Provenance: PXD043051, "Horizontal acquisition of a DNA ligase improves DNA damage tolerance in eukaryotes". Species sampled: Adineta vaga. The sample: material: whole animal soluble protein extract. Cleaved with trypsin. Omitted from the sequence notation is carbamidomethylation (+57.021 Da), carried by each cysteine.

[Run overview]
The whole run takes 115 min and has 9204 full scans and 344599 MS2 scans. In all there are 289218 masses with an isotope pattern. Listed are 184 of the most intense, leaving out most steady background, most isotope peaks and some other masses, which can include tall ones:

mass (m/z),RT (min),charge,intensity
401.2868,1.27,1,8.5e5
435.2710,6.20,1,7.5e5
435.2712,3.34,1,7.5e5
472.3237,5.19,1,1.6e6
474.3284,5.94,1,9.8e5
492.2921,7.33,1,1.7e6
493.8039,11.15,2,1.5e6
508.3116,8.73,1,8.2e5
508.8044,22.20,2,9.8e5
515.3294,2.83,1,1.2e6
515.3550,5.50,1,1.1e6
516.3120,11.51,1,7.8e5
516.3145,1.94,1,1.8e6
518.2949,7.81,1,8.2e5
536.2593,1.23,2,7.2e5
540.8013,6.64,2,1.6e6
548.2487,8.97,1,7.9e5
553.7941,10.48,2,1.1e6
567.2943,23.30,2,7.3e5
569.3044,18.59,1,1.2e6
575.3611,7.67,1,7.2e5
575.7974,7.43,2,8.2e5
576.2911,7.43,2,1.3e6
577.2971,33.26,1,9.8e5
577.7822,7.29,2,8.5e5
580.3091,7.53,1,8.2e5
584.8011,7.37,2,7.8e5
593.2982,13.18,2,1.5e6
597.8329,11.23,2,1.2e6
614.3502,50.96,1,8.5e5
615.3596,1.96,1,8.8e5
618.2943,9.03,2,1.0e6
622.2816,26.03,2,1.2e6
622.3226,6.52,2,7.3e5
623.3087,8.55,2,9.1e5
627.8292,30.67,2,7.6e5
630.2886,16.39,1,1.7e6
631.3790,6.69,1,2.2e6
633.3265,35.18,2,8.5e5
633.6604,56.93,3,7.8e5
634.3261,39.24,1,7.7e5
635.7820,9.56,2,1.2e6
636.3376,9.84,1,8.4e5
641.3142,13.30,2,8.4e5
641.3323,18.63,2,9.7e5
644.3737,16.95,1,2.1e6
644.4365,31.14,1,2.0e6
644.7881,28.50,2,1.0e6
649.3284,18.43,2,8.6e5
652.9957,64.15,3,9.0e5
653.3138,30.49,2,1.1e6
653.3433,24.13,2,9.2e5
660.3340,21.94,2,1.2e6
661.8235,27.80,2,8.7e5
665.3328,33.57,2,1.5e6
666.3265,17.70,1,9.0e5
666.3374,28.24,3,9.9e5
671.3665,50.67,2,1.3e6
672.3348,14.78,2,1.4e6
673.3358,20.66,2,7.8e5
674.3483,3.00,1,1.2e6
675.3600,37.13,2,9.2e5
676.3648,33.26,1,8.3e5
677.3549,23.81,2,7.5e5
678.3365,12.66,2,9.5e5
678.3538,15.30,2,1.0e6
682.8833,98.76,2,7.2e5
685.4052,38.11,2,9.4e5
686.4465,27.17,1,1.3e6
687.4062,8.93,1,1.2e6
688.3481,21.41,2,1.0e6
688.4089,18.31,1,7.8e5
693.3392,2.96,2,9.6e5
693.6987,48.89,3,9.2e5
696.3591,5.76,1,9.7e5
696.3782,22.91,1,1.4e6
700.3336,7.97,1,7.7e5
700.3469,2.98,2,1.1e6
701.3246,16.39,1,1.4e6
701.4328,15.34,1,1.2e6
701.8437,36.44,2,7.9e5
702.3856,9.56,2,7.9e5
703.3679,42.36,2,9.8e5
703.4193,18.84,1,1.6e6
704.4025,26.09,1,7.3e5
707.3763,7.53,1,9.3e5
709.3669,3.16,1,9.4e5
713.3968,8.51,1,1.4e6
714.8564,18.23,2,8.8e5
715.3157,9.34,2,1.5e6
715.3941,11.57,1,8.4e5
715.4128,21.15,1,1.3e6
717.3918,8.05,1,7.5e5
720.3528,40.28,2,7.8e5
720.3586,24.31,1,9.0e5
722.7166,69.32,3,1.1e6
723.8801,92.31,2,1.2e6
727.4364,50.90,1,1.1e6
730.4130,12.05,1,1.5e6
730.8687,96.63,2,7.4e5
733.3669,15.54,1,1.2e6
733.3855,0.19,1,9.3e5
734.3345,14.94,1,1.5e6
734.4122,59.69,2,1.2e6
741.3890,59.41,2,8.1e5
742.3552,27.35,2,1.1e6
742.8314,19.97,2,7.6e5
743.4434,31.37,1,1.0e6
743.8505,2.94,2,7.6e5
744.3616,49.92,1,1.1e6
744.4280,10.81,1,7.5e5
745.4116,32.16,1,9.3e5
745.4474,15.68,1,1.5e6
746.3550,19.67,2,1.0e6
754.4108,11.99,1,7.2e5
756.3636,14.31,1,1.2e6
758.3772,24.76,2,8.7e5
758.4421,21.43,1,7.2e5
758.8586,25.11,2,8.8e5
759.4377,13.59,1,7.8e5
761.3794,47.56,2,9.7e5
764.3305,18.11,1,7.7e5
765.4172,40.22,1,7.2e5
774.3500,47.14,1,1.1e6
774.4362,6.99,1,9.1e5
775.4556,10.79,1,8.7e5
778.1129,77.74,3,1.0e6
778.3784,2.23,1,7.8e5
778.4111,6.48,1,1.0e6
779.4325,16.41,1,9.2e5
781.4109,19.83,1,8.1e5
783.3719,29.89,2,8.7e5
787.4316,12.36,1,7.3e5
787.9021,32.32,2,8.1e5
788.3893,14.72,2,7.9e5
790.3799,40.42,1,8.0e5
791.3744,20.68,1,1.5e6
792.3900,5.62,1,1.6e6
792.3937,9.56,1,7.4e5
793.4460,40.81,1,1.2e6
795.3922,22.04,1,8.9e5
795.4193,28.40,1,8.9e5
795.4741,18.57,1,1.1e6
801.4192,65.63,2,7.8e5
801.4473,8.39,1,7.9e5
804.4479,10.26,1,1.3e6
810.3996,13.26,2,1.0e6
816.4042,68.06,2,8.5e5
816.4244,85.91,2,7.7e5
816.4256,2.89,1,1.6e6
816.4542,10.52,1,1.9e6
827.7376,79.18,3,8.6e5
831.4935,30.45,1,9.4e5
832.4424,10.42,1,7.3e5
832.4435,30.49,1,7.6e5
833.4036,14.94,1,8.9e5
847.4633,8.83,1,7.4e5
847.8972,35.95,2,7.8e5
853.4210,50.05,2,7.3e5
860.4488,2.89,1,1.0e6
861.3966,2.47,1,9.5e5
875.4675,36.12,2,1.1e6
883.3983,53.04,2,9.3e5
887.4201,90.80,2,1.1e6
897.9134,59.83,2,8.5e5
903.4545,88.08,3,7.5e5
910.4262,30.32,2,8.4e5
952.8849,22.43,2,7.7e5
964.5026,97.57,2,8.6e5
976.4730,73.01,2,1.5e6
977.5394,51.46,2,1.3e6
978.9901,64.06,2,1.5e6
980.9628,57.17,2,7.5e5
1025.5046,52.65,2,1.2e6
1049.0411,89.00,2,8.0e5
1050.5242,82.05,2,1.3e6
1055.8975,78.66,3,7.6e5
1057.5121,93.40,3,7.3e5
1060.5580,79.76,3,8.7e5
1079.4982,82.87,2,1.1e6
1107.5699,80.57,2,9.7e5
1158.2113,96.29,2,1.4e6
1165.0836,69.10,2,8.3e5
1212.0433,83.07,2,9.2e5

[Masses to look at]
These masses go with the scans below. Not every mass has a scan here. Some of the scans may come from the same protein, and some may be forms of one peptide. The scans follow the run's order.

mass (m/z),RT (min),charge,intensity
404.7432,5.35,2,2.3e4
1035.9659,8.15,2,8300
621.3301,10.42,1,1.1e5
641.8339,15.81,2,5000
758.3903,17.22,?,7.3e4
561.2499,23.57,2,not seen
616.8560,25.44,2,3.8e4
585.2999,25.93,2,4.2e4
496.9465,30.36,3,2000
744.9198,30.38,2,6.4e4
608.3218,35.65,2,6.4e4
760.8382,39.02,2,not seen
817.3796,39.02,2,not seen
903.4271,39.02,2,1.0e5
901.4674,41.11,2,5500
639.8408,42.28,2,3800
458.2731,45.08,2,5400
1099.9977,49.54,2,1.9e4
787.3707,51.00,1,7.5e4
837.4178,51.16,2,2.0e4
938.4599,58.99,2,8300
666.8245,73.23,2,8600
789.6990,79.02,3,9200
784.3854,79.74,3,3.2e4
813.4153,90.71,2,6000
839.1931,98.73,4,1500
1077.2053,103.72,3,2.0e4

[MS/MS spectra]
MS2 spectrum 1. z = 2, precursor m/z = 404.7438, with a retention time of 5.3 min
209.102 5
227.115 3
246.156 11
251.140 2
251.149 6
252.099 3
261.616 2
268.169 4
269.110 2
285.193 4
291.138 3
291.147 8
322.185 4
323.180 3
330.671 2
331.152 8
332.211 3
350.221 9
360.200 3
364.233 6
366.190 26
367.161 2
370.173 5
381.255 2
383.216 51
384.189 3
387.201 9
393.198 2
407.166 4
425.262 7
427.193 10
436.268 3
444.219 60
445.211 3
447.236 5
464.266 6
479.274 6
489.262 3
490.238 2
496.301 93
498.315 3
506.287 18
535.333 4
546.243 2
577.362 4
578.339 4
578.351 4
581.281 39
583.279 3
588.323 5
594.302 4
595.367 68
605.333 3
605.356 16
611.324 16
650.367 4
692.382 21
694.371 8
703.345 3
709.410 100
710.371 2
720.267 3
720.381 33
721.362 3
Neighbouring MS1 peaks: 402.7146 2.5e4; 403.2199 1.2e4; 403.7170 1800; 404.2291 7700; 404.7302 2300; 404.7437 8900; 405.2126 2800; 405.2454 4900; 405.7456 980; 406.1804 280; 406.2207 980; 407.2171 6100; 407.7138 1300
Fragment annotation: int(HA) = 209.10, y2 = 246.16, int(IH) = 251.15, a3 = 285.19, int(IHA) = 322.19, int(VIH) = 350.22, y3-NH3 = 366.19, y3 = 383.22, y4-NH3 = 479.27, y4 = 496.30, y5-NH3 = 578.34, y5 = 595.37, y6-NH3 = 692.38, y6 = 709.41
Candidate sequences:
1) VNVIHAR [fairly confident, 90%]

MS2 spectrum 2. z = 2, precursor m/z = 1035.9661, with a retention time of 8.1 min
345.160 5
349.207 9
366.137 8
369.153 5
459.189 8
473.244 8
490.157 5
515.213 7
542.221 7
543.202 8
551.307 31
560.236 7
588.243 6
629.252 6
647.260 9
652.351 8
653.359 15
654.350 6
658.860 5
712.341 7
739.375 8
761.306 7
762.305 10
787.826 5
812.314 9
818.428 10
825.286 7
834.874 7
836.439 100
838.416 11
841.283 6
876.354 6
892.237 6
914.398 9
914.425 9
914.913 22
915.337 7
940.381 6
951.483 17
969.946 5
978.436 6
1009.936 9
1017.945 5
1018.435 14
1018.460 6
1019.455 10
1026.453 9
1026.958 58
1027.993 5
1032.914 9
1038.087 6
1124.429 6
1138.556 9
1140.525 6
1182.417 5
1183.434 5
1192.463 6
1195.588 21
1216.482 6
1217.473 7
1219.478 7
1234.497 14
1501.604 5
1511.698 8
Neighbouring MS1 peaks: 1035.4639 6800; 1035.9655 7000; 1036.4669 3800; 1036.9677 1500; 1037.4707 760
Fragment annotation: none made
Candidate sequences: no peptide assigned

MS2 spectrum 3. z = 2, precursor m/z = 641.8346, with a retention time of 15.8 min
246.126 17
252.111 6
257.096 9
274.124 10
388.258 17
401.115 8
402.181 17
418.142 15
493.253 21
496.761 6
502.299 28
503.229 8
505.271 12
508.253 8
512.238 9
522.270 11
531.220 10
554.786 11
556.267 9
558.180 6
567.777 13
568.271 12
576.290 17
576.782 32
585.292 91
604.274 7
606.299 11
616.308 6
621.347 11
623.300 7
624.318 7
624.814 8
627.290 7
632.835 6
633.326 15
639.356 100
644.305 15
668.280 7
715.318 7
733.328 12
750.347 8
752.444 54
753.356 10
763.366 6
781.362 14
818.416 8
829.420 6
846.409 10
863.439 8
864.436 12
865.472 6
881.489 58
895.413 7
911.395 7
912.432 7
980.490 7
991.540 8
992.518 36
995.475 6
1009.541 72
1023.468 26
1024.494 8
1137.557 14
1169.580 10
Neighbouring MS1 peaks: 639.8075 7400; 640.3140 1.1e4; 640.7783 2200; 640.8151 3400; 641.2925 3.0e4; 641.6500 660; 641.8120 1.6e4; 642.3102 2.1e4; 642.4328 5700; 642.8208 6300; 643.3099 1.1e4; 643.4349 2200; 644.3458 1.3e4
Fragment annotation: y3 = 388.26, int(LHNQ) = 493.25, y4 = 502.30, b9-H2O^2 = 503.23, b9^2 = 512.24, b5 = 531.22, precursor-H2O^2 = 632.84, precursor-NH3^2 = 633.33, y5 = 639.36, b6 = 644.31, y6 = 752.44, b7-H2O = 763.37, b7 = 781.36, b8 = 895.41, a9 = 995.48, b9 = 1023.47
Candidate sequences:
1) VPSCSLHNQLK [leaning, 65%]

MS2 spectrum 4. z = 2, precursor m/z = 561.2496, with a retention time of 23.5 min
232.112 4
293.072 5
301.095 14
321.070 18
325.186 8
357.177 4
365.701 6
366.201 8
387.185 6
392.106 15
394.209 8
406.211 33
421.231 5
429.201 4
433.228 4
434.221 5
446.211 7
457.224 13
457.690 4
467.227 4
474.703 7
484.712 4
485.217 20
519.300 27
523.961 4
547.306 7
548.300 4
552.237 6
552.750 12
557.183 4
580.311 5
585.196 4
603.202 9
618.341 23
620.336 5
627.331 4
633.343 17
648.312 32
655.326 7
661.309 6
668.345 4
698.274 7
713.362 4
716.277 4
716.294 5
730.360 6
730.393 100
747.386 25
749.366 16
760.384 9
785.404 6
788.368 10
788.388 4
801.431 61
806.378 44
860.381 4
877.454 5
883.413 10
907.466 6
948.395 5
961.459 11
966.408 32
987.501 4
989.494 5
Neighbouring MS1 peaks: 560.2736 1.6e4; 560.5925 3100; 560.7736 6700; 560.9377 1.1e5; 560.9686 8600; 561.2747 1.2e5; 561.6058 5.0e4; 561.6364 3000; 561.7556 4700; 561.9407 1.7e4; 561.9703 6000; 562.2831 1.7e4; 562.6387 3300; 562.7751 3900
Fragment annotation: a2 = 293.07, b2 = 321.07, int(PNL) = 325.19, y6^2 = 365.70, b3 = 392.11, y3 = 406.21, int(PNLC) = 485.22, y4 = 519.30, precursor-H2O^2 = 552.24, b5-H2O = 585.20, b5 = 603.20, y5 = 633.34, b6-H2O = 698.27, y6-NH3 = 713.36, b6 = 716.28, y6 = 730.39, y7 = 801.43, y8 = 961.46
Candidate sequences:
1) CCAPNLCVK [confident, 99%]

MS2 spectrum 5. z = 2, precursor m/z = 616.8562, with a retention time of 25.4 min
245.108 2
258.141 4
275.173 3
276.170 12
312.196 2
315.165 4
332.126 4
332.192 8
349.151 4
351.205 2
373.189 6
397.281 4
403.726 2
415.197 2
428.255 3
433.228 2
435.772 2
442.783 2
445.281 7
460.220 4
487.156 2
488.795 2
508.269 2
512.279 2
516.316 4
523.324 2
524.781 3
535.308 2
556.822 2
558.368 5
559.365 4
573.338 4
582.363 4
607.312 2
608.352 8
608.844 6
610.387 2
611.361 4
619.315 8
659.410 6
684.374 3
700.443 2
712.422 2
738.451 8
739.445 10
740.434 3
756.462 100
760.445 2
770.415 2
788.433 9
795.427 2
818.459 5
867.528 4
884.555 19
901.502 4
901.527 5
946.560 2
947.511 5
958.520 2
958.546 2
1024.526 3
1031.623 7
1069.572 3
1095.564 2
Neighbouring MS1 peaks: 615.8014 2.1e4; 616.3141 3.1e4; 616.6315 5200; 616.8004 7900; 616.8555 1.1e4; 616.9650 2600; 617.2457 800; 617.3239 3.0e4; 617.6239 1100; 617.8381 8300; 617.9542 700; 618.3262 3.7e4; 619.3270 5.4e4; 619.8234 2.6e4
Fragment annotation: y2-NH3 = 258.14, y2 = 275.17, int(FK) = 276.17, y3-NH3 = 315.17, b3-NH3 = 332.13, y3 = 332.19, b3 = 349.15, y4-NH3 = 428.26, y8^2 = 442.78, y4 = 445.28, b4-NH3 = 460.22, y9^2 = 516.32, y5 = 558.37, y10^2 = 573.34, precursor-NH3^2 = 608.35, y6 = 659.41, y7-H2O = 738.45, y7-NH3 = 739.45, y7 = 756.46, b7-H2O = 770.42, b7 = 788.43, y8-NH3 = 867.53, y8 = 884.56, b8 = 901.50, b9 = 958.55, y9 = 1031.62, b10-NH3 = 1069.57
Candidate sequences:
1) SNFKPTLIGQK [confident, 99%]

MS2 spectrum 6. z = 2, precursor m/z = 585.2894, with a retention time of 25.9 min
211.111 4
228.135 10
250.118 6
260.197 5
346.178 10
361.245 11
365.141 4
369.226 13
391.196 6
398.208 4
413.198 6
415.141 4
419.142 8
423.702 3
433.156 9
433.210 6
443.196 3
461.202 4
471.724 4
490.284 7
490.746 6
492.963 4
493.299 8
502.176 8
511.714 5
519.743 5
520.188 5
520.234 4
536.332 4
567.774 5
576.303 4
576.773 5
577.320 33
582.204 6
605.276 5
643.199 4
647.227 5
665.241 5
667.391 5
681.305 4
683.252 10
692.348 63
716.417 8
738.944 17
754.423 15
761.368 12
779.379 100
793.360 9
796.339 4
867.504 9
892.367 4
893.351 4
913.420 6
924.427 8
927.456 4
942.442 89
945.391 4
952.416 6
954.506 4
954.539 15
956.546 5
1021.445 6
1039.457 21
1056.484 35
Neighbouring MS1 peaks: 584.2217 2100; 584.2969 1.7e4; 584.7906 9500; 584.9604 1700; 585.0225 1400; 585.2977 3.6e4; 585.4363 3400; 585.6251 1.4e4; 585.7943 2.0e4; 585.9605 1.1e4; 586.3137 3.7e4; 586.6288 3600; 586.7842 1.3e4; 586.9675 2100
Fragment annotation: b2-NH3 = 211.11, b2 = 228.14, y2 = 260.20, y3 = 361.25, b3 = 391.20, int(SDSE) = 419.14, int(DSET) = 433.16, b4-NH3 = 461.20, y8^2 = 471.72, y4 = 490.28, y9-H2O^2 = 519.74, y9-NH3^2 = 520.23, precursor-NH3^2 = 576.77, y5 = 577.32, y6 = 692.35, y7-H2O = 761.37, y7 = 779.38, b8-H2O = 892.37, b8-NH3 = 893.35, y8-H2O = 924.43, y8 = 942.44, y9-NH3 = 1039.46, y9 = 1056.48
Candidate sequences:
1) LNYSDSETIK [confident, 99%]

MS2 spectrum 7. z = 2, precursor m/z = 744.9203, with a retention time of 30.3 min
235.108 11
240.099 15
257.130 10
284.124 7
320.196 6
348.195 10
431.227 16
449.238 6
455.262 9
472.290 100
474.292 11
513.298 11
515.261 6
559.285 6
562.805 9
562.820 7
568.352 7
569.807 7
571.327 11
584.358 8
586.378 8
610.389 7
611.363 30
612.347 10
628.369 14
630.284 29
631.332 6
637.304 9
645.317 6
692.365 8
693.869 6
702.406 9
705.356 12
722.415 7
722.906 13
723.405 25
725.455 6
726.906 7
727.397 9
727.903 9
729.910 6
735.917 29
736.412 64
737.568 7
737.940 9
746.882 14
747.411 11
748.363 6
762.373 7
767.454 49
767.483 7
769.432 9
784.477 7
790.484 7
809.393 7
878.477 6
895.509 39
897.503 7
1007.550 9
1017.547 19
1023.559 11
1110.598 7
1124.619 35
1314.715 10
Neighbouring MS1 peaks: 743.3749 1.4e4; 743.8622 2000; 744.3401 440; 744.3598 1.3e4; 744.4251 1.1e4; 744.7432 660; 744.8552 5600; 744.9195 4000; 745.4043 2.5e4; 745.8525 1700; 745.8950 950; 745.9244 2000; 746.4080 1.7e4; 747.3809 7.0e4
Fragment annotation: b2 = 235.11, a3 = 320.20, b3 = 348.20, b4-H2O = 431.23, b4 = 449.24, y4-NH3 = 455.26, y4 = 472.29, b5-H2O = 559.29, y10-NH3^2 = 562.81, y10^2 = 571.33, y5-NH3 = 611.36, b6 = 705.36, precursor-H2O^2 = 735.92, precursor-NH3^2 = 736.41, b7 = 762.37, y7-NH3 = 767.45, y7 = 784.48, y8-NH3 = 895.51, b9 = 1017.55, y9-NH3 = 1023.56, y10-NH3 = 1124.62, b12 = 1314.72
Candidate sequences:
1) SFITQQGVRPVTR [confident, 99%]

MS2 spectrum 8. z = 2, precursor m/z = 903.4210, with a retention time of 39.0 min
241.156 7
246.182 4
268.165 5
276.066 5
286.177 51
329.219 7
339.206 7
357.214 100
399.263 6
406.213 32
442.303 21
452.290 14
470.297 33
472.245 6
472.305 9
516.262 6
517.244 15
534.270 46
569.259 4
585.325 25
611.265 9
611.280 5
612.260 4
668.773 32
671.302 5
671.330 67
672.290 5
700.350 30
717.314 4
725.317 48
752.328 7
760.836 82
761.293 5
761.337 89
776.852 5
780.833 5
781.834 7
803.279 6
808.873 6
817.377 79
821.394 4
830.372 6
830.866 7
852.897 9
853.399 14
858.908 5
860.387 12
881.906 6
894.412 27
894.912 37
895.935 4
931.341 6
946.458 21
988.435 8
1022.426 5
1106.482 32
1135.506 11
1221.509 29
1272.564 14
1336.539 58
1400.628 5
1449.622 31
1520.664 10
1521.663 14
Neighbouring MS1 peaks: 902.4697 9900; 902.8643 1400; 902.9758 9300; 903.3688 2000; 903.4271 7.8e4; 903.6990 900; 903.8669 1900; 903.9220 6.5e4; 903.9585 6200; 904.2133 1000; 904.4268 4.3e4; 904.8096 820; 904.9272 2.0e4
Fragment annotation: y2 = 246.18, b3-H2O = 268.17, int(DC) = 276.07, b3 = 286.18, a4 = 329.22, b4-H2O = 339.21, b4 = 357.21, y3 = 406.21, a5 = 442.30, b5-H2O = 452.29, b5 = 470.30, y4-H2O = 516.26, y4-NH3 = 517.24, y4 = 534.27, b6 = 585.33, y9^2 = 611.27, y10^2 = 668.77, y5 = 671.33, b7 = 700.35, y11^2 = 725.32, y12-NH3^2 = 752.33, y12^2 = 760.84, y12^2 M+1 = 761.34, b13^2 = 780.83, y13-NH3^2 = 808.87, y13^2 = 817.38, b14^2 = 830.37, y14^2 = 852.90, y14^2 M+1 = 853.40, b8 = 860.39, precursor-H2O^2 = 894.41, precursor-NH3^2 = 894.91, y7 = 946.46, b9 = 988.44, y8 = 1106.48, b10 = 1135.51, y9 = 1221.51, b11 = 1272.56, y10 = 1336.54, b12 = 1400.63, y11 = 1449.62, y12 = 1520.66, y12 M+1 = 1521.66
Candidate sequences:
1) TAIAIDDCQFHQCVK [confident, 99%]

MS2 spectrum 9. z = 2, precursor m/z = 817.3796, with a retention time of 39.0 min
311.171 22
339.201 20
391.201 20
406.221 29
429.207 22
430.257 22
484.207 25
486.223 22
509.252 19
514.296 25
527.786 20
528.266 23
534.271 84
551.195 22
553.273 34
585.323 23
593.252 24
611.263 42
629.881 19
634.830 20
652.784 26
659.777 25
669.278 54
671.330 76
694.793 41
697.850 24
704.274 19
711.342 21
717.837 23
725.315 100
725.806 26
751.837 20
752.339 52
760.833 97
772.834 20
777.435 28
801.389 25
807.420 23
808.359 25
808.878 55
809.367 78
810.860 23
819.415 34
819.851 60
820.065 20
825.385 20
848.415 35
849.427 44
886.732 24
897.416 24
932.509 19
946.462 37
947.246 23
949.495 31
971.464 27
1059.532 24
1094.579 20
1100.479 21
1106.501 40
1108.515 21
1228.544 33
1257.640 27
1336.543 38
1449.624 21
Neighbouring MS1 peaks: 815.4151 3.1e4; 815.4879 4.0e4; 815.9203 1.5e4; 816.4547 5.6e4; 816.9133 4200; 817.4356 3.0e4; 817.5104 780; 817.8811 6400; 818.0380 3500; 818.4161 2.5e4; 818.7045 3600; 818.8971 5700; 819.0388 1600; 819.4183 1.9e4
Relative to scan 8, this peptide measures about 172.08 Da lighter. The peaks in common include that scan's y5, y7, y8, y9^2, y10, y11, y11^2 and y12^2. Moved by the same mass, divided by the ion's charge: that scan's b7 to 528.27 (b5 here), b11 to 1100.48 (b9 here), b12 to 1228.54 (b10 here), b13^2 to 694.79 (b11^2 here).
Fragment annotation: b5 = 528.27, y4 = 534.27, int(DCQF) = 551.20, y9^2 = 611.26, y10-H2O^2 = 659.78, y5 = 671.33, b11^2 = 694.79, y11^2 = 725.32, y12-H2O^2 = 751.84, y12^2 = 760.83, precursor-H2O^2 = 808.36, precursor-NH3^2 = 808.88, y7 = 946.46, b9 = 1100.48, y8 = 1106.50, b10 = 1228.54, y10 = 1336.54, y11 = 1449.62
Candidate sequences:
1) IAIDDCQFHQCVK [confident, 99%]

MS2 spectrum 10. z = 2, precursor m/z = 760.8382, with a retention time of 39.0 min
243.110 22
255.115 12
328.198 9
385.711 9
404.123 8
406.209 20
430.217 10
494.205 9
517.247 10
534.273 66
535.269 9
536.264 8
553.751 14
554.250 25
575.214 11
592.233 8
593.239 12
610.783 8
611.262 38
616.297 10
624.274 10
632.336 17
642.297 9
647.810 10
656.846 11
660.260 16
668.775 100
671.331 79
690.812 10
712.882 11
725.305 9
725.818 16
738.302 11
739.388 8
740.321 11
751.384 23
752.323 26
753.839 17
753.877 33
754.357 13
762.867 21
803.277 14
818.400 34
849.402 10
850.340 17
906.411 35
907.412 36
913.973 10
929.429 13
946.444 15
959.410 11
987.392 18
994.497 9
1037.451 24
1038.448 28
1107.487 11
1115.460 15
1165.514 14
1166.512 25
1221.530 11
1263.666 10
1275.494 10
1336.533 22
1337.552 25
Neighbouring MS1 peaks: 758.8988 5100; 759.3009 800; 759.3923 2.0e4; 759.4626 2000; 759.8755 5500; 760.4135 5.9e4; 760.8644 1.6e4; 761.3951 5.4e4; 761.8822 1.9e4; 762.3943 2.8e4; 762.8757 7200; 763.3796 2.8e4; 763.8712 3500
Against scan 9, the neutral mass is about 113.08 Da lighter. Shared peaks include that scan's y4, y5, y7, y9^2, y10 and y11^2. Moved by the same mass: scan 9's b9 to 987.39 (b8 here), b10 to 1115.46 (b9 here).
Fragment annotation: int(DCQ) = 404.12, y3 = 406.21, b8^2 = 494.21, y4-NH3 = 517.25, y4 = 534.27, y8^2 = 553.75, b5 = 575.21, y9^2 = 611.26, y10-NH3^2 = 660.26, y10^2 = 668.78, y5 = 671.33, y11^2 = 725.31, precursor-NH3^2 = 752.32, y6 = 818.40, b7 = 850.34, y7-NH3 = 929.43, y7 = 946.44, a8 = 959.41, b8 = 987.39, b9 = 1115.46, y9 = 1221.53, b10 = 1275.49, y10 = 1336.53
Candidate sequences:
1) AIDDCQFHQCVK [confident, 99%]

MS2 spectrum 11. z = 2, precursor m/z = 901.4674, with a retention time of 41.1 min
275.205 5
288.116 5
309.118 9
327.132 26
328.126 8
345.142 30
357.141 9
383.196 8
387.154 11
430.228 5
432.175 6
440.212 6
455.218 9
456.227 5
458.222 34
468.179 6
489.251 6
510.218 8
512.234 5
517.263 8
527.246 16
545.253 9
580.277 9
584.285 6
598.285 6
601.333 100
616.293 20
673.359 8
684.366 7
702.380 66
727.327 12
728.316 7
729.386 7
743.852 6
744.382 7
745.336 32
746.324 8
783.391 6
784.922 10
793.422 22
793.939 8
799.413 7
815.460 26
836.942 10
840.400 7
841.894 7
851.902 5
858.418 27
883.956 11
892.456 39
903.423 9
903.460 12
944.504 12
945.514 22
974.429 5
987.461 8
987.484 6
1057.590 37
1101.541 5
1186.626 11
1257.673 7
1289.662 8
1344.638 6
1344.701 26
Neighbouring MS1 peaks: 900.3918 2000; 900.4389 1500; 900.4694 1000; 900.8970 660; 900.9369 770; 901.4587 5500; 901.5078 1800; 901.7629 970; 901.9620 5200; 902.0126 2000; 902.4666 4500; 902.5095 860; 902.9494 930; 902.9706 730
Fragment annotation: y2 = 275.21, int(SAE) = 288.12, b3-H2O = 327.13, b3 = 345.14, a4 = 430.23, b4-H2O = 440.21, b4 = 458.22, a5 = 517.26, b5-H2O = 527.25, b5 = 545.25, b6-H2O = 598.29, y5 = 601.33, b6 = 616.29, y6-H2O = 684.37, y6 = 702.38, b7-H2O = 727.33, b7-NH3 = 728.32, y13^2 = 729.39, b7 = 745.34, y14-NH3^2 = 784.92, y14^2 = 793.42, y7 = 815.46, y15^2 = 836.94, b8-H2O = 840.40, b8 = 858.42, precursor-H2O^2 = 892.46, y8 = 944.50, b9 = 987.46, y9 = 1057.59, y10 = 1186.63, y11 = 1257.67, y12 = 1344.70
Candidate sequences:
1) ESQLSAEIELTPNDKK [confident, 99%]

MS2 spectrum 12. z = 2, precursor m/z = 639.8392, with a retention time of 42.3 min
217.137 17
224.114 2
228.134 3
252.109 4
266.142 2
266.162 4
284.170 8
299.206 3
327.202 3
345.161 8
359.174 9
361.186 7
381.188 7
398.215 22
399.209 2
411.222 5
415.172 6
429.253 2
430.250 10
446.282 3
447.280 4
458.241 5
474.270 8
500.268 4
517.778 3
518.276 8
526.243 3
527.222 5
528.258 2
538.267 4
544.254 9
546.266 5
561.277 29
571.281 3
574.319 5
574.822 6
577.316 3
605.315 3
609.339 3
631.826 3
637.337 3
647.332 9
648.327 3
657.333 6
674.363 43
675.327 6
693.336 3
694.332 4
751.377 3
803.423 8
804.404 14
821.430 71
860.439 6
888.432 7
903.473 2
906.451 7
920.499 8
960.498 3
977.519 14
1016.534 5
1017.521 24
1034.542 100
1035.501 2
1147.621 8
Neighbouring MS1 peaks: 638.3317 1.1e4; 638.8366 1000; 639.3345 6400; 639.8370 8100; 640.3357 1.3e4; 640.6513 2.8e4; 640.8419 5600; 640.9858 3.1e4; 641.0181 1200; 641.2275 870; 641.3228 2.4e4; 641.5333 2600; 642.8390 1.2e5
Fragment annotation: a2 = 217.14, int(NH-CO) = 224.11, int(IGG) = 228.13, int(NH) = 252.11, y2-H2O = 266.16, y2 = 284.17, int(IGGV) = 327.20, b4 = 359.17, int(GGVF) = 361.19, y3-NH3 = 381.19, y3 = 398.22, y6^2 = 411.22, int(YNH) = 415.17, a5 = 430.25, b5 = 458.24, y9^2 = 517.78, int(IYNH) = 528.26, int(FIYN) = 538.27, y4-NH3 = 544.25, y4 = 561.28, y10^2 = 574.32, y10^2 M+1 = 574.82, a6 = 577.32, b6 = 605.32, y5-NH3 = 657.33, y5 = 674.36, y6-NH3 = 804.40, y6 = 821.43, y7-NH3 = 903.47, y7 = 920.50, y8-NH3 = 960.50, y8 = 977.52, y9-NH3 = 1017.52, y9 = 1034.54, y10 = 1147.62
Candidate sequences:
1) MIGGVFIYNHK [confident, 99%]

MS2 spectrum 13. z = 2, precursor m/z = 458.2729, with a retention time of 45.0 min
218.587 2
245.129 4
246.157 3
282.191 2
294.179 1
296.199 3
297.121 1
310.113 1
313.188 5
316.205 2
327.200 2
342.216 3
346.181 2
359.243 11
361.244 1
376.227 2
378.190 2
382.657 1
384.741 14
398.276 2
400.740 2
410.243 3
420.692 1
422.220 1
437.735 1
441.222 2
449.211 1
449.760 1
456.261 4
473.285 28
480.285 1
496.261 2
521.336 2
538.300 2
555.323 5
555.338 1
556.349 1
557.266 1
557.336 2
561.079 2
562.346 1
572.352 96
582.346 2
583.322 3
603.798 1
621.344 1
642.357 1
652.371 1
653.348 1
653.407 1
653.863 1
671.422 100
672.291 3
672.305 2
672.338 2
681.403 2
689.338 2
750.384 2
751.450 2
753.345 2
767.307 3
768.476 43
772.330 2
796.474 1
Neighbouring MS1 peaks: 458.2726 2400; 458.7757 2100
Fragment annotation: b2 = 245.13, y2 = 246.16, int(PVV) = 296.20, int(VVN) = 313.19, a3 = 316.21, y3-NH3 = 342.22, y3 = 359.24, y7-NH3^2 = 376.23, y7^2 = 384.74, int(PVVN) = 410.24, precursor-NH3^2 = 449.76, y4-NH3 = 456.26, y4 = 473.29, y5-NH3 = 555.32, y5 = 572.35, y6 = 671.42, y7-NH3 = 751.45, y7 = 768.48
Candidate sequences:
1) FPVVNIAR [confident, 98%]

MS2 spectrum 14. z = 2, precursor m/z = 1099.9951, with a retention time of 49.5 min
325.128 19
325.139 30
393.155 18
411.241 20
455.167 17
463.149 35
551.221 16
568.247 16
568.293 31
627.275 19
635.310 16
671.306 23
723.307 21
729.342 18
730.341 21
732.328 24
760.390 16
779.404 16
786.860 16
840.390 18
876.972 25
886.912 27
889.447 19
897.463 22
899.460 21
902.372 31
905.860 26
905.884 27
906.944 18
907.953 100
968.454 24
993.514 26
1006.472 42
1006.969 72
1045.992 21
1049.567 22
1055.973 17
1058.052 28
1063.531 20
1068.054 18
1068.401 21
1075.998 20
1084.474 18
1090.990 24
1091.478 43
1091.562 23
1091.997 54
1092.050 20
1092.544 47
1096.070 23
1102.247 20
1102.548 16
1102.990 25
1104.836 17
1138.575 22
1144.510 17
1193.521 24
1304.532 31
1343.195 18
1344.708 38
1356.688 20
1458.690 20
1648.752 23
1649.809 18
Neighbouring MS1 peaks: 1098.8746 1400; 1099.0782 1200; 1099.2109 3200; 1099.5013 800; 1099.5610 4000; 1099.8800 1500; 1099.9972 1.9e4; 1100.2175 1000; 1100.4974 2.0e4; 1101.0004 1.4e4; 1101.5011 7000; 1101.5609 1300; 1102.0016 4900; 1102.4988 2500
Fragment annotation: none made
Candidate sequences: no reliable match

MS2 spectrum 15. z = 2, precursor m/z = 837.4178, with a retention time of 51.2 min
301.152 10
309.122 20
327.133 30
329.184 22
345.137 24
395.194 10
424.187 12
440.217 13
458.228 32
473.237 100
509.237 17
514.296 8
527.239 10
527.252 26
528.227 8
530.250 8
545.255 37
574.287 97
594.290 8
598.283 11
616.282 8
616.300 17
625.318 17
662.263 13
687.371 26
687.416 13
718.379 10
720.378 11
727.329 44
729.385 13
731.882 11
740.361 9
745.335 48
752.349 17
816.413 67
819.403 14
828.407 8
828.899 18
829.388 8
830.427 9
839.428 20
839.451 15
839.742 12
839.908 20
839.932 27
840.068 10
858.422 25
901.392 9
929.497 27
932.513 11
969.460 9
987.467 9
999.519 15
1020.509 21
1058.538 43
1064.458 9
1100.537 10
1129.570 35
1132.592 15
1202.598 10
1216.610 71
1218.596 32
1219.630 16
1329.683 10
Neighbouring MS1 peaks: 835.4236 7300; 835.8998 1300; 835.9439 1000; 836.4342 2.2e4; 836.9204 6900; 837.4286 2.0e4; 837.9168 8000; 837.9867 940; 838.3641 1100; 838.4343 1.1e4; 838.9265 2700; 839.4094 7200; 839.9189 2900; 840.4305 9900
Compared with scan 11, this peptide measures about 128.10 Da lighter. Shared peaks include that scan's b3, b4, b5, b6, b7, b8 and b9. Moved by the same mass: that scan's y5 to 473.24 (y4 here), y6 to 574.29 (y5 here), y7 to 687.37 (y6 here), y8 to 816.41 (y7 here), y9 to 929.50 (y8 here).
Fragment annotation: b3-H2O = 327.13, int(SQL) = 329.18, b3 = 345.14, b4-H2O = 440.22, b4 = 458.23, y4 = 473.24, b5-H2O = 527.25, b5-NH3 = 528.23, b5 = 545.26, y5 = 574.29, b6-H2O = 598.28, b6 = 616.30, y6 = 687.37, y13-H2O^2 = 720.38, b7-H2O = 727.33, y13^2 = 729.39, b7 = 745.34, y7 = 816.41, precursor-H2O^2 = 828.41, precursor-NH3^2 = 828.90, a8 = 830.43, b8 = 858.42, y8 = 929.50, b9-H2O = 969.46, b9 = 987.47, y9 = 1058.54, b10 = 1100.54, y10 = 1129.57, y11 = 1216.61, y12 = 1329.68
Candidate sequences:
1) ESQLSAEIELTPNDK [confident, 99%]

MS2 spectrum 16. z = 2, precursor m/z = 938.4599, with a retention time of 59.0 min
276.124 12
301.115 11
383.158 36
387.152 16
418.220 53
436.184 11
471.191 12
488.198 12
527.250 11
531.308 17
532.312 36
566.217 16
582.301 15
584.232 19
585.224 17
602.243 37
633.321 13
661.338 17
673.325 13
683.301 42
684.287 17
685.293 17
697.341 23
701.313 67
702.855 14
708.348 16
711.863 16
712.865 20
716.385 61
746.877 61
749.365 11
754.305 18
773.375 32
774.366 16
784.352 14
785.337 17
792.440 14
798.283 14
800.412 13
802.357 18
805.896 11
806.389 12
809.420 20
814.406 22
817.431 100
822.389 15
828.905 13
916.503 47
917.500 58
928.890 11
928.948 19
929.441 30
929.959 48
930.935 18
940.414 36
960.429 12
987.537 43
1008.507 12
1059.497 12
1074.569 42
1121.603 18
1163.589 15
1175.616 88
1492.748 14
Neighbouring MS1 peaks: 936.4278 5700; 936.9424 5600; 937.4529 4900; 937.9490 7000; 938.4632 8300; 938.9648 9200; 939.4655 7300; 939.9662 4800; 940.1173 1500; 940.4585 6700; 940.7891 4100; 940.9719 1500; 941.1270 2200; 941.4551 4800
Fragment annotation: b3 = 387.15, y3 = 418.22, b4 = 488.20, y4 = 531.31, b5-H2O = 584.23, b5 = 602.24, b6-H2O = 683.30, b6-NH3 = 684.29, b6 = 701.31, y6 = 716.39, a7 = 774.37, b7-H2O = 784.35, b7-NH3 = 785.34, y7-NH3 = 800.41, b7 = 802.36, y15^2 = 809.42, y7 = 817.43, y8 = 916.50, precursor-NH3^2 = 929.96, b9 = 960.43, y9 = 987.54, b10 = 1059.50, y10 = 1074.57, y11 = 1175.62
Candidate sequences:
1) EEQTNVTSAVTGQIGWR [confident, 99%]

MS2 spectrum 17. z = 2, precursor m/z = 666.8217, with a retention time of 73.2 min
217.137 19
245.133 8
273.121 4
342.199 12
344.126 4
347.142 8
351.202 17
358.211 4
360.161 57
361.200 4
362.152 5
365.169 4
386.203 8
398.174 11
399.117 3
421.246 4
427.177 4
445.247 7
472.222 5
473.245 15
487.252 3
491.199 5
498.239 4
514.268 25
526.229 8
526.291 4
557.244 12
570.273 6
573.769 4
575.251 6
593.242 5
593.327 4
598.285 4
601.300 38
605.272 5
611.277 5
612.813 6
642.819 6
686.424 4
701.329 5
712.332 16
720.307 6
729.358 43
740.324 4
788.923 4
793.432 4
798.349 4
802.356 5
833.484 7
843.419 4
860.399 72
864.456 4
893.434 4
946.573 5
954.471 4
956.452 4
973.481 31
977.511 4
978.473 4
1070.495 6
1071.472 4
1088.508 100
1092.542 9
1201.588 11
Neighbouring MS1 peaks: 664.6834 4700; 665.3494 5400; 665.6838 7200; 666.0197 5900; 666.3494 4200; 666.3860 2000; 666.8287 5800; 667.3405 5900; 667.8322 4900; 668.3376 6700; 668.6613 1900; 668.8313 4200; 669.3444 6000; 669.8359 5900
Fragment annotation: a2 = 217.14, b2 = 245.13, int(MQS) = 347.14, y3 = 351.20, b3 = 360.16, int(SYF) = 398.17, a4 = 445.25, b4 = 473.25, y8^2 = 487.25, y4 = 514.27, int(QSYF) = 526.23, y5 = 601.30, y6-NH3 = 712.33, y6 = 729.36, b7-NH3 = 802.36, y7 = 860.40, y8-NH3 = 956.45, y8 = 973.48, y9-H2O = 1070.50, y9-NH3 = 1071.47, y9 = 1088.51, y10 = 1201.59
Candidate sequences:
1) MIDIMQSYFGK [confident, 99%]

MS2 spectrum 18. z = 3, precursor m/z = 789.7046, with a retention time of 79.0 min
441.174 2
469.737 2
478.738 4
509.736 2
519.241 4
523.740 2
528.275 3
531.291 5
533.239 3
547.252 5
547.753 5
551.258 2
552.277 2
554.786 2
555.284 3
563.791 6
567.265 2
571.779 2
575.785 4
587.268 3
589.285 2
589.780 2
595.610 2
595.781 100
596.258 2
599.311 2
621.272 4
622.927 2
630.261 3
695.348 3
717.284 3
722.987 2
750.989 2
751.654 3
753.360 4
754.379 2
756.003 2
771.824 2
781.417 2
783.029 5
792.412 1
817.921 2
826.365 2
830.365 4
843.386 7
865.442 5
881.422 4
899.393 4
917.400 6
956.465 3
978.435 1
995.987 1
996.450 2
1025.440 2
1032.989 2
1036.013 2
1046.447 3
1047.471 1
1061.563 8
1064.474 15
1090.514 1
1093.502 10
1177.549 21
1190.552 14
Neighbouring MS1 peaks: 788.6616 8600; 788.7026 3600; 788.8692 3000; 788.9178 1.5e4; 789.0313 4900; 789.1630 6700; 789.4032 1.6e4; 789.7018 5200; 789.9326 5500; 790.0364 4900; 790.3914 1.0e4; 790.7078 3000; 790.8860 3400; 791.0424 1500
Fragment annotation: int(SEHS) = 441.17, b9-H2O^2 = 523.74, y9^2 = 547.25, y9^2 M+1 = 547.75, y10-NH3^2 = 587.27, b10^2 = 589.29, y10^2 = 595.78, b5 = 630.26, y5 = 695.35, b6 = 717.28, b7 = 830.37, y7 = 881.42, b8-H2O = 899.39, b8 = 917.40, y8-H2O = 978.44, y8 = 996.45, b9-H2O = 1046.45, b9 = 1064.47, y9 = 1093.50, b10 = 1177.55, y10 = 1190.55
Candidate sequences:
1) FESEHSISFIPPDGEFELMR [confident, 99%]

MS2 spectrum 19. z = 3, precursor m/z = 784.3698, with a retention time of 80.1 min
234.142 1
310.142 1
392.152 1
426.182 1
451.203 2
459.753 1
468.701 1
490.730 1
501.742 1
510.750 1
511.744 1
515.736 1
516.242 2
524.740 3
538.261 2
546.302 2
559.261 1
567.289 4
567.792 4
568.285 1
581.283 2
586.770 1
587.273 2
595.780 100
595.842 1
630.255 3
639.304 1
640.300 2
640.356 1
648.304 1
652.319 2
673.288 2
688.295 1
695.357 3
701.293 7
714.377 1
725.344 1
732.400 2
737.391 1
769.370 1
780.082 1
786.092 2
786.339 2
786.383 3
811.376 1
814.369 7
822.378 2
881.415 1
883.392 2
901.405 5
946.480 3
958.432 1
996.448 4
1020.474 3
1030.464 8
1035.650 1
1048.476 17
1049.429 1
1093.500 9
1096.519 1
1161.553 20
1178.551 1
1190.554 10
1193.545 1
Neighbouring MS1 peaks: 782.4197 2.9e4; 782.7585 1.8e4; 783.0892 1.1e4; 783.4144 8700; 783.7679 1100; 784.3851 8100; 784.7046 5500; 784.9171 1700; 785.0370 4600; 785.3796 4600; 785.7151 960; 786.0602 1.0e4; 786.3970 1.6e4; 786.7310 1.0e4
Fragment annotation: int(PPD) = 310.14, b8^2 = 451.20, b9-H2O^2 = 515.74, b9^2 = 524.74, b10^2 = 581.28, y10-H2O^2 = 586.77, y10-NH3^2 = 587.27, y10^2 = 595.78, b5 = 630.26, y11^2 = 652.32, y5 = 695.36, b6 = 701.29, y13^2 = 769.37, a7 = 786.38, b7 = 814.37, y7 = 881.42, b8-H2O = 883.39, b8 = 901.41, y8 = 996.45, a9 = 1020.47, b9-H2O = 1030.46, b9 = 1048.48, y9 = 1093.50, b10 = 1161.55, y10 = 1190.55
Candidate sequences:
1) FESEHAISFIPPDGEFELMR [confident, 99%]

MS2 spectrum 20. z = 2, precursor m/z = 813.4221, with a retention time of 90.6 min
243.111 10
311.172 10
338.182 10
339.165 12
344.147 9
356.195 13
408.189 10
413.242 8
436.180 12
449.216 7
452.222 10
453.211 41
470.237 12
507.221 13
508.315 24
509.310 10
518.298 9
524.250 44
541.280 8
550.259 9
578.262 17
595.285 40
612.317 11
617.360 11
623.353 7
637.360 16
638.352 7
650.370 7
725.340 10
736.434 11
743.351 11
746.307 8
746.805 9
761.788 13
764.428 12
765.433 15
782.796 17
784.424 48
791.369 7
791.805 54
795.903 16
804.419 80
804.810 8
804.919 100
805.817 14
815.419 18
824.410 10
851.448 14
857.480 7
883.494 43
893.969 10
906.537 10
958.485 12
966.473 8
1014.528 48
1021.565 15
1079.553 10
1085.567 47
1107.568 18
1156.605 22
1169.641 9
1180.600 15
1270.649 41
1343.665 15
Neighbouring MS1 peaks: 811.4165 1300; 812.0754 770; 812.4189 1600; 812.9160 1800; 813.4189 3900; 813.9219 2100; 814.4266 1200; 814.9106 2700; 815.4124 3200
Fragment annotation: b2 = 243.11, b3-H2O = 338.18, b3-NH3 = 339.17, b3 = 356.20, b4-H2O = 452.22, b4-NH3 = 453.21, b4 = 470.24, y4 = 508.32, b5-NH3 = 524.25, b5 = 541.28, b6-NH3 = 595.29, b6 = 612.32, y5 = 637.36, b7-H2O = 725.34, b7 = 743.35, y6 = 784.42, precursor-H2O^2 = 804.42, precursor-NH3^2 = 804.92, b8-H2O = 824.41, y7 = 883.49, y8 = 1014.53, y9 = 1085.57, y10 = 1156.61, y11 = 1270.65
Candidate sequences:
1) QNINAAMVFEFLTK [confident, 99%]

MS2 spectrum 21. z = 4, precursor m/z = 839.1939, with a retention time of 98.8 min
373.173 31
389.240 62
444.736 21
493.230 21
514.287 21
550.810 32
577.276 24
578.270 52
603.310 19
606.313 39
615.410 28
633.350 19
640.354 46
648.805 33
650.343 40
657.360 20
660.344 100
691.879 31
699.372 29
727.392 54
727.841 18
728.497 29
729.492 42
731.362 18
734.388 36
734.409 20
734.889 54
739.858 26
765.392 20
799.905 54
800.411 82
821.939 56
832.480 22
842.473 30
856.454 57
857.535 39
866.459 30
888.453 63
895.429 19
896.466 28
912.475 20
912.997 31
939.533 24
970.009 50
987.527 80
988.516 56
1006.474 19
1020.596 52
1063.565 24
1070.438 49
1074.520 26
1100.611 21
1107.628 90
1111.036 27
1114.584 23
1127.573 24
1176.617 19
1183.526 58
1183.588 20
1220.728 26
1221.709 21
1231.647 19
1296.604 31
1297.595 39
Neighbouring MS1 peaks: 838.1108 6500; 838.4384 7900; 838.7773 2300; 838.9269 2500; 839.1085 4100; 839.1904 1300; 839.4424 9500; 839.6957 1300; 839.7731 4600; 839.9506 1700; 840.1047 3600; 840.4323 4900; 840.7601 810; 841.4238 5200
Fragment annotation: b7^2 = 444.74, b9^2 = 550.81, b10-H2O^2 = 606.31, y6 = 640.35, b11-NH3^2 = 650.34, b5 = 660.34, b12-H2O^2 = 699.37, y7 = 727.39, y14^2 = 734.39, y14^2 M+1 = 734.89, b13^2 = 765.39, y15^2 = 799.91, y15^2 M+1 = 800.41, b14^2 = 821.94, y16^2 = 856.45, b7 = 888.45, y17^2 = 913.00, y9 = 939.53, y18^2 = 970.01, b8 = 987.53, b9 = 1100.61, y21^2 = 1127.57
Candidate sequences:
1) RNELFLDVIESVNLLMSQQGQVLSTHVAGR [fairly confident, 90%]

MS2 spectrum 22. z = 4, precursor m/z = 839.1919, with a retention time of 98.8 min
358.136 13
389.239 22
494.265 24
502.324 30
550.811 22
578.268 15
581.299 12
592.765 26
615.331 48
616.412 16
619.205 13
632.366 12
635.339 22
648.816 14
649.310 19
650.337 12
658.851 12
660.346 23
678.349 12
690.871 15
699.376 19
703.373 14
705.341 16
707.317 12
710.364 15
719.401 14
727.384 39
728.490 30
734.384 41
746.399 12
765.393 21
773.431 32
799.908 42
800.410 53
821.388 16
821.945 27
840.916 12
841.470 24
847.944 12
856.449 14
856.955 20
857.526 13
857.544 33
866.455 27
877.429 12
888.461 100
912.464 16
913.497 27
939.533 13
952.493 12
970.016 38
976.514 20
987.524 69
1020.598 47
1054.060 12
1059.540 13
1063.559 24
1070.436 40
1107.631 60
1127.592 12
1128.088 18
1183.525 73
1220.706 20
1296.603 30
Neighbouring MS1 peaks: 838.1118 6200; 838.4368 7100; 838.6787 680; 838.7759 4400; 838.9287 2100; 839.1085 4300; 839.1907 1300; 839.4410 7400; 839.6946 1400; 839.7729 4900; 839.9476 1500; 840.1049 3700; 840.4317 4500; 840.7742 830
The same precursor as scan 21 and at about the same time. The peaks in common include scan 21's b14^2, y7, y9, y14^2, y15^2, y16^2, y18^2 and y21^2.
Fragment annotation: b8^2 = 494.27, b9^2 = 550.81, b10^2 = 615.33, b11-NH3^2 = 650.34, b11^2 = 658.85, b5 = 660.35, y13^2 = 690.87, b12-H2O^2 = 699.38, y7-NH3 = 710.36, y7 = 727.38, y14^2 = 734.38, b13^2 = 765.39, b6 = 773.43, y15^2 = 799.91, y15^2 M+1 = 800.41, b14^2 = 821.95, y16-NH3^2 = 847.94, y16^2 = 856.45, y16^2 M+1 = 856.96, b7 = 888.46, y9 = 939.53, y18^2 = 970.02, b8 = 987.52, y20-H2O^2 = 1054.06, y21^2 = 1127.59, y21^2 M+1 = 1128.09
Candidate sequences:
1) RNELFLDVIESVNLLMSQQGQVLSTHVAGR [confident, 98%]

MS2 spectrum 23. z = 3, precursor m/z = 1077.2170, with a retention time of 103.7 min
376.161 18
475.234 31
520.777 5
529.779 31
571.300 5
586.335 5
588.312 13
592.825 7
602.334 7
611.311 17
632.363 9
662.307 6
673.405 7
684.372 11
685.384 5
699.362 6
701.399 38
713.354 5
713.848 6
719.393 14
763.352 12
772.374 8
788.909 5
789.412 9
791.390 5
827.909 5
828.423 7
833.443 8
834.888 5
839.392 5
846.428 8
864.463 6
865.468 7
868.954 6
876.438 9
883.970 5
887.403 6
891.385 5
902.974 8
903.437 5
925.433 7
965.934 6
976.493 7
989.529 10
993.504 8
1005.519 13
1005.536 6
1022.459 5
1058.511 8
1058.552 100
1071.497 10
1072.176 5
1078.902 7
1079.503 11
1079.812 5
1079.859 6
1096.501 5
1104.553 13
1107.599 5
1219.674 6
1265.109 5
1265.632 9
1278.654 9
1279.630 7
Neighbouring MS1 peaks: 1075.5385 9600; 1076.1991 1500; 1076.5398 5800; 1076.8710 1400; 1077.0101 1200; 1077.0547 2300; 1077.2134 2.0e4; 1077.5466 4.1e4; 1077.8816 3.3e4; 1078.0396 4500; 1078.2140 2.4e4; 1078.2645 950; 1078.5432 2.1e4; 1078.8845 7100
Fragment annotation: b3 = 376.16, b4 = 475.23, y10-H2O^2 = 520.78, y10^2 = 529.78, b5 = 588.31, y11^2 = 611.31, y6 = 632.36, a6 = 673.41, b6-NH3 = 684.37, b6 = 701.40, y13^2 = 713.35, y7 = 719.39, y8 = 833.44, b7 = 864.46, b7 M+1 = 865.47, b8-NH3 = 976.49, b8 = 993.50, y10 = 1058.55, b10 = 1219.67, y22^2 = 1265.11
Candidate sequences:
1) NNFVLIYELLDEILDFGYPQNSDTGVLK [confident, 99%]

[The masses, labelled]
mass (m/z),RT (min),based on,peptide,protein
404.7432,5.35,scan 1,VNVIHAR,MHD domain-containing protein (A0A815M0K6)
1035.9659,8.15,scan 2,unknown,-
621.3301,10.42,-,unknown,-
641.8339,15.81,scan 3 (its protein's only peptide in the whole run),VPSCSLHNQLK (uncertain),"Uncharacterized protein (A0A813VPA8), if the peptide is right (rests on one peptide)"
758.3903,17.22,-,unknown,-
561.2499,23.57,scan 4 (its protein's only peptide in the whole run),CCAPNLCVK,Uncharacterized protein (A0A814T8Q9) (rests on one peptide)
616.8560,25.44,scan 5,SNFKPTLIGQK,MHD domain-containing protein (A0A815M0K6)
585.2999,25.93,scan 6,LNYSDSETIK,MHD domain-containing protein (A0A815M0K6)
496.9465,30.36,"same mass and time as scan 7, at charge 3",SFITQQGVRPVTR,MHD domain-containing protein (A0A815M0K6)
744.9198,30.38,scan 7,SFITQQGVRPVTR,MHD domain-containing protein (A0A815M0K6)
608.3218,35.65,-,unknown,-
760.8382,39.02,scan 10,AIDDCQFHQCVK,MHD domain-containing protein (A0A815M0K6)
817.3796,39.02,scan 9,IAIDDCQFHQCVK,MHD domain-containing protein (A0A815M0K6)
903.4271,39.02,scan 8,TAIAIDDCQFHQCVK,MHD domain-containing protein (A0A815M0K6)
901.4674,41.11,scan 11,ESQLSAEIELTPNDKK,MHD domain-containing protein (A0A815M0K6)
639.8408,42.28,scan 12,MIGGVFIYNHK,MHD domain-containing protein (A0A815M0K6)
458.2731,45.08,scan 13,FPVVNIAR,MHD domain-containing protein (A0A815M0K6)
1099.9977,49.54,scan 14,unknown,-
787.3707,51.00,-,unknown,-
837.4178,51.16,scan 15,ESQLSAEIELTPNDK,MHD domain-containing protein (A0A815M0K6)
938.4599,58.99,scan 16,EEQTNVTSAVTGQIGWR,MHD domain-containing protein (A0A815M0K6)
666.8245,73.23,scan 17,MIDIMQSYFGK,MHD domain-containing protein (A0A815M0K6)
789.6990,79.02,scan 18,FESEHSISFIPPDGEFELMR,a variant or close relative of MHD domain-containing protein (A0A815M0K6)
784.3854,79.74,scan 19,FESEHAISFIPPDGEFELMR,MHD domain-containing protein (A0A815M0K6)
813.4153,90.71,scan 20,QNINAAMVFEFLTK,MHD domain-containing protein (A0A815M0K6)
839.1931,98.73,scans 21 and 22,RNELFLDVIESVNLLMSQQGQVLSTHVAGR,MHD domain-containing protein (A0A815M0K6)
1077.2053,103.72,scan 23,NNFVLIYELLDEILDFGYPQNSDTGVLK,MHD domain-containing protein (A0A815M0K6)

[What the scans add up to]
- Scans 1, 5, 6, 7, 8, 9, 10, 11, 12, 13, 15, 16, 17, 18, 19, 20, 21, 22 and 23: 18 peptides of MHD domain-containing protein (XAT740_LOCUS34976, A0A815M0K6, Adineta ricciae) or of its close relatives.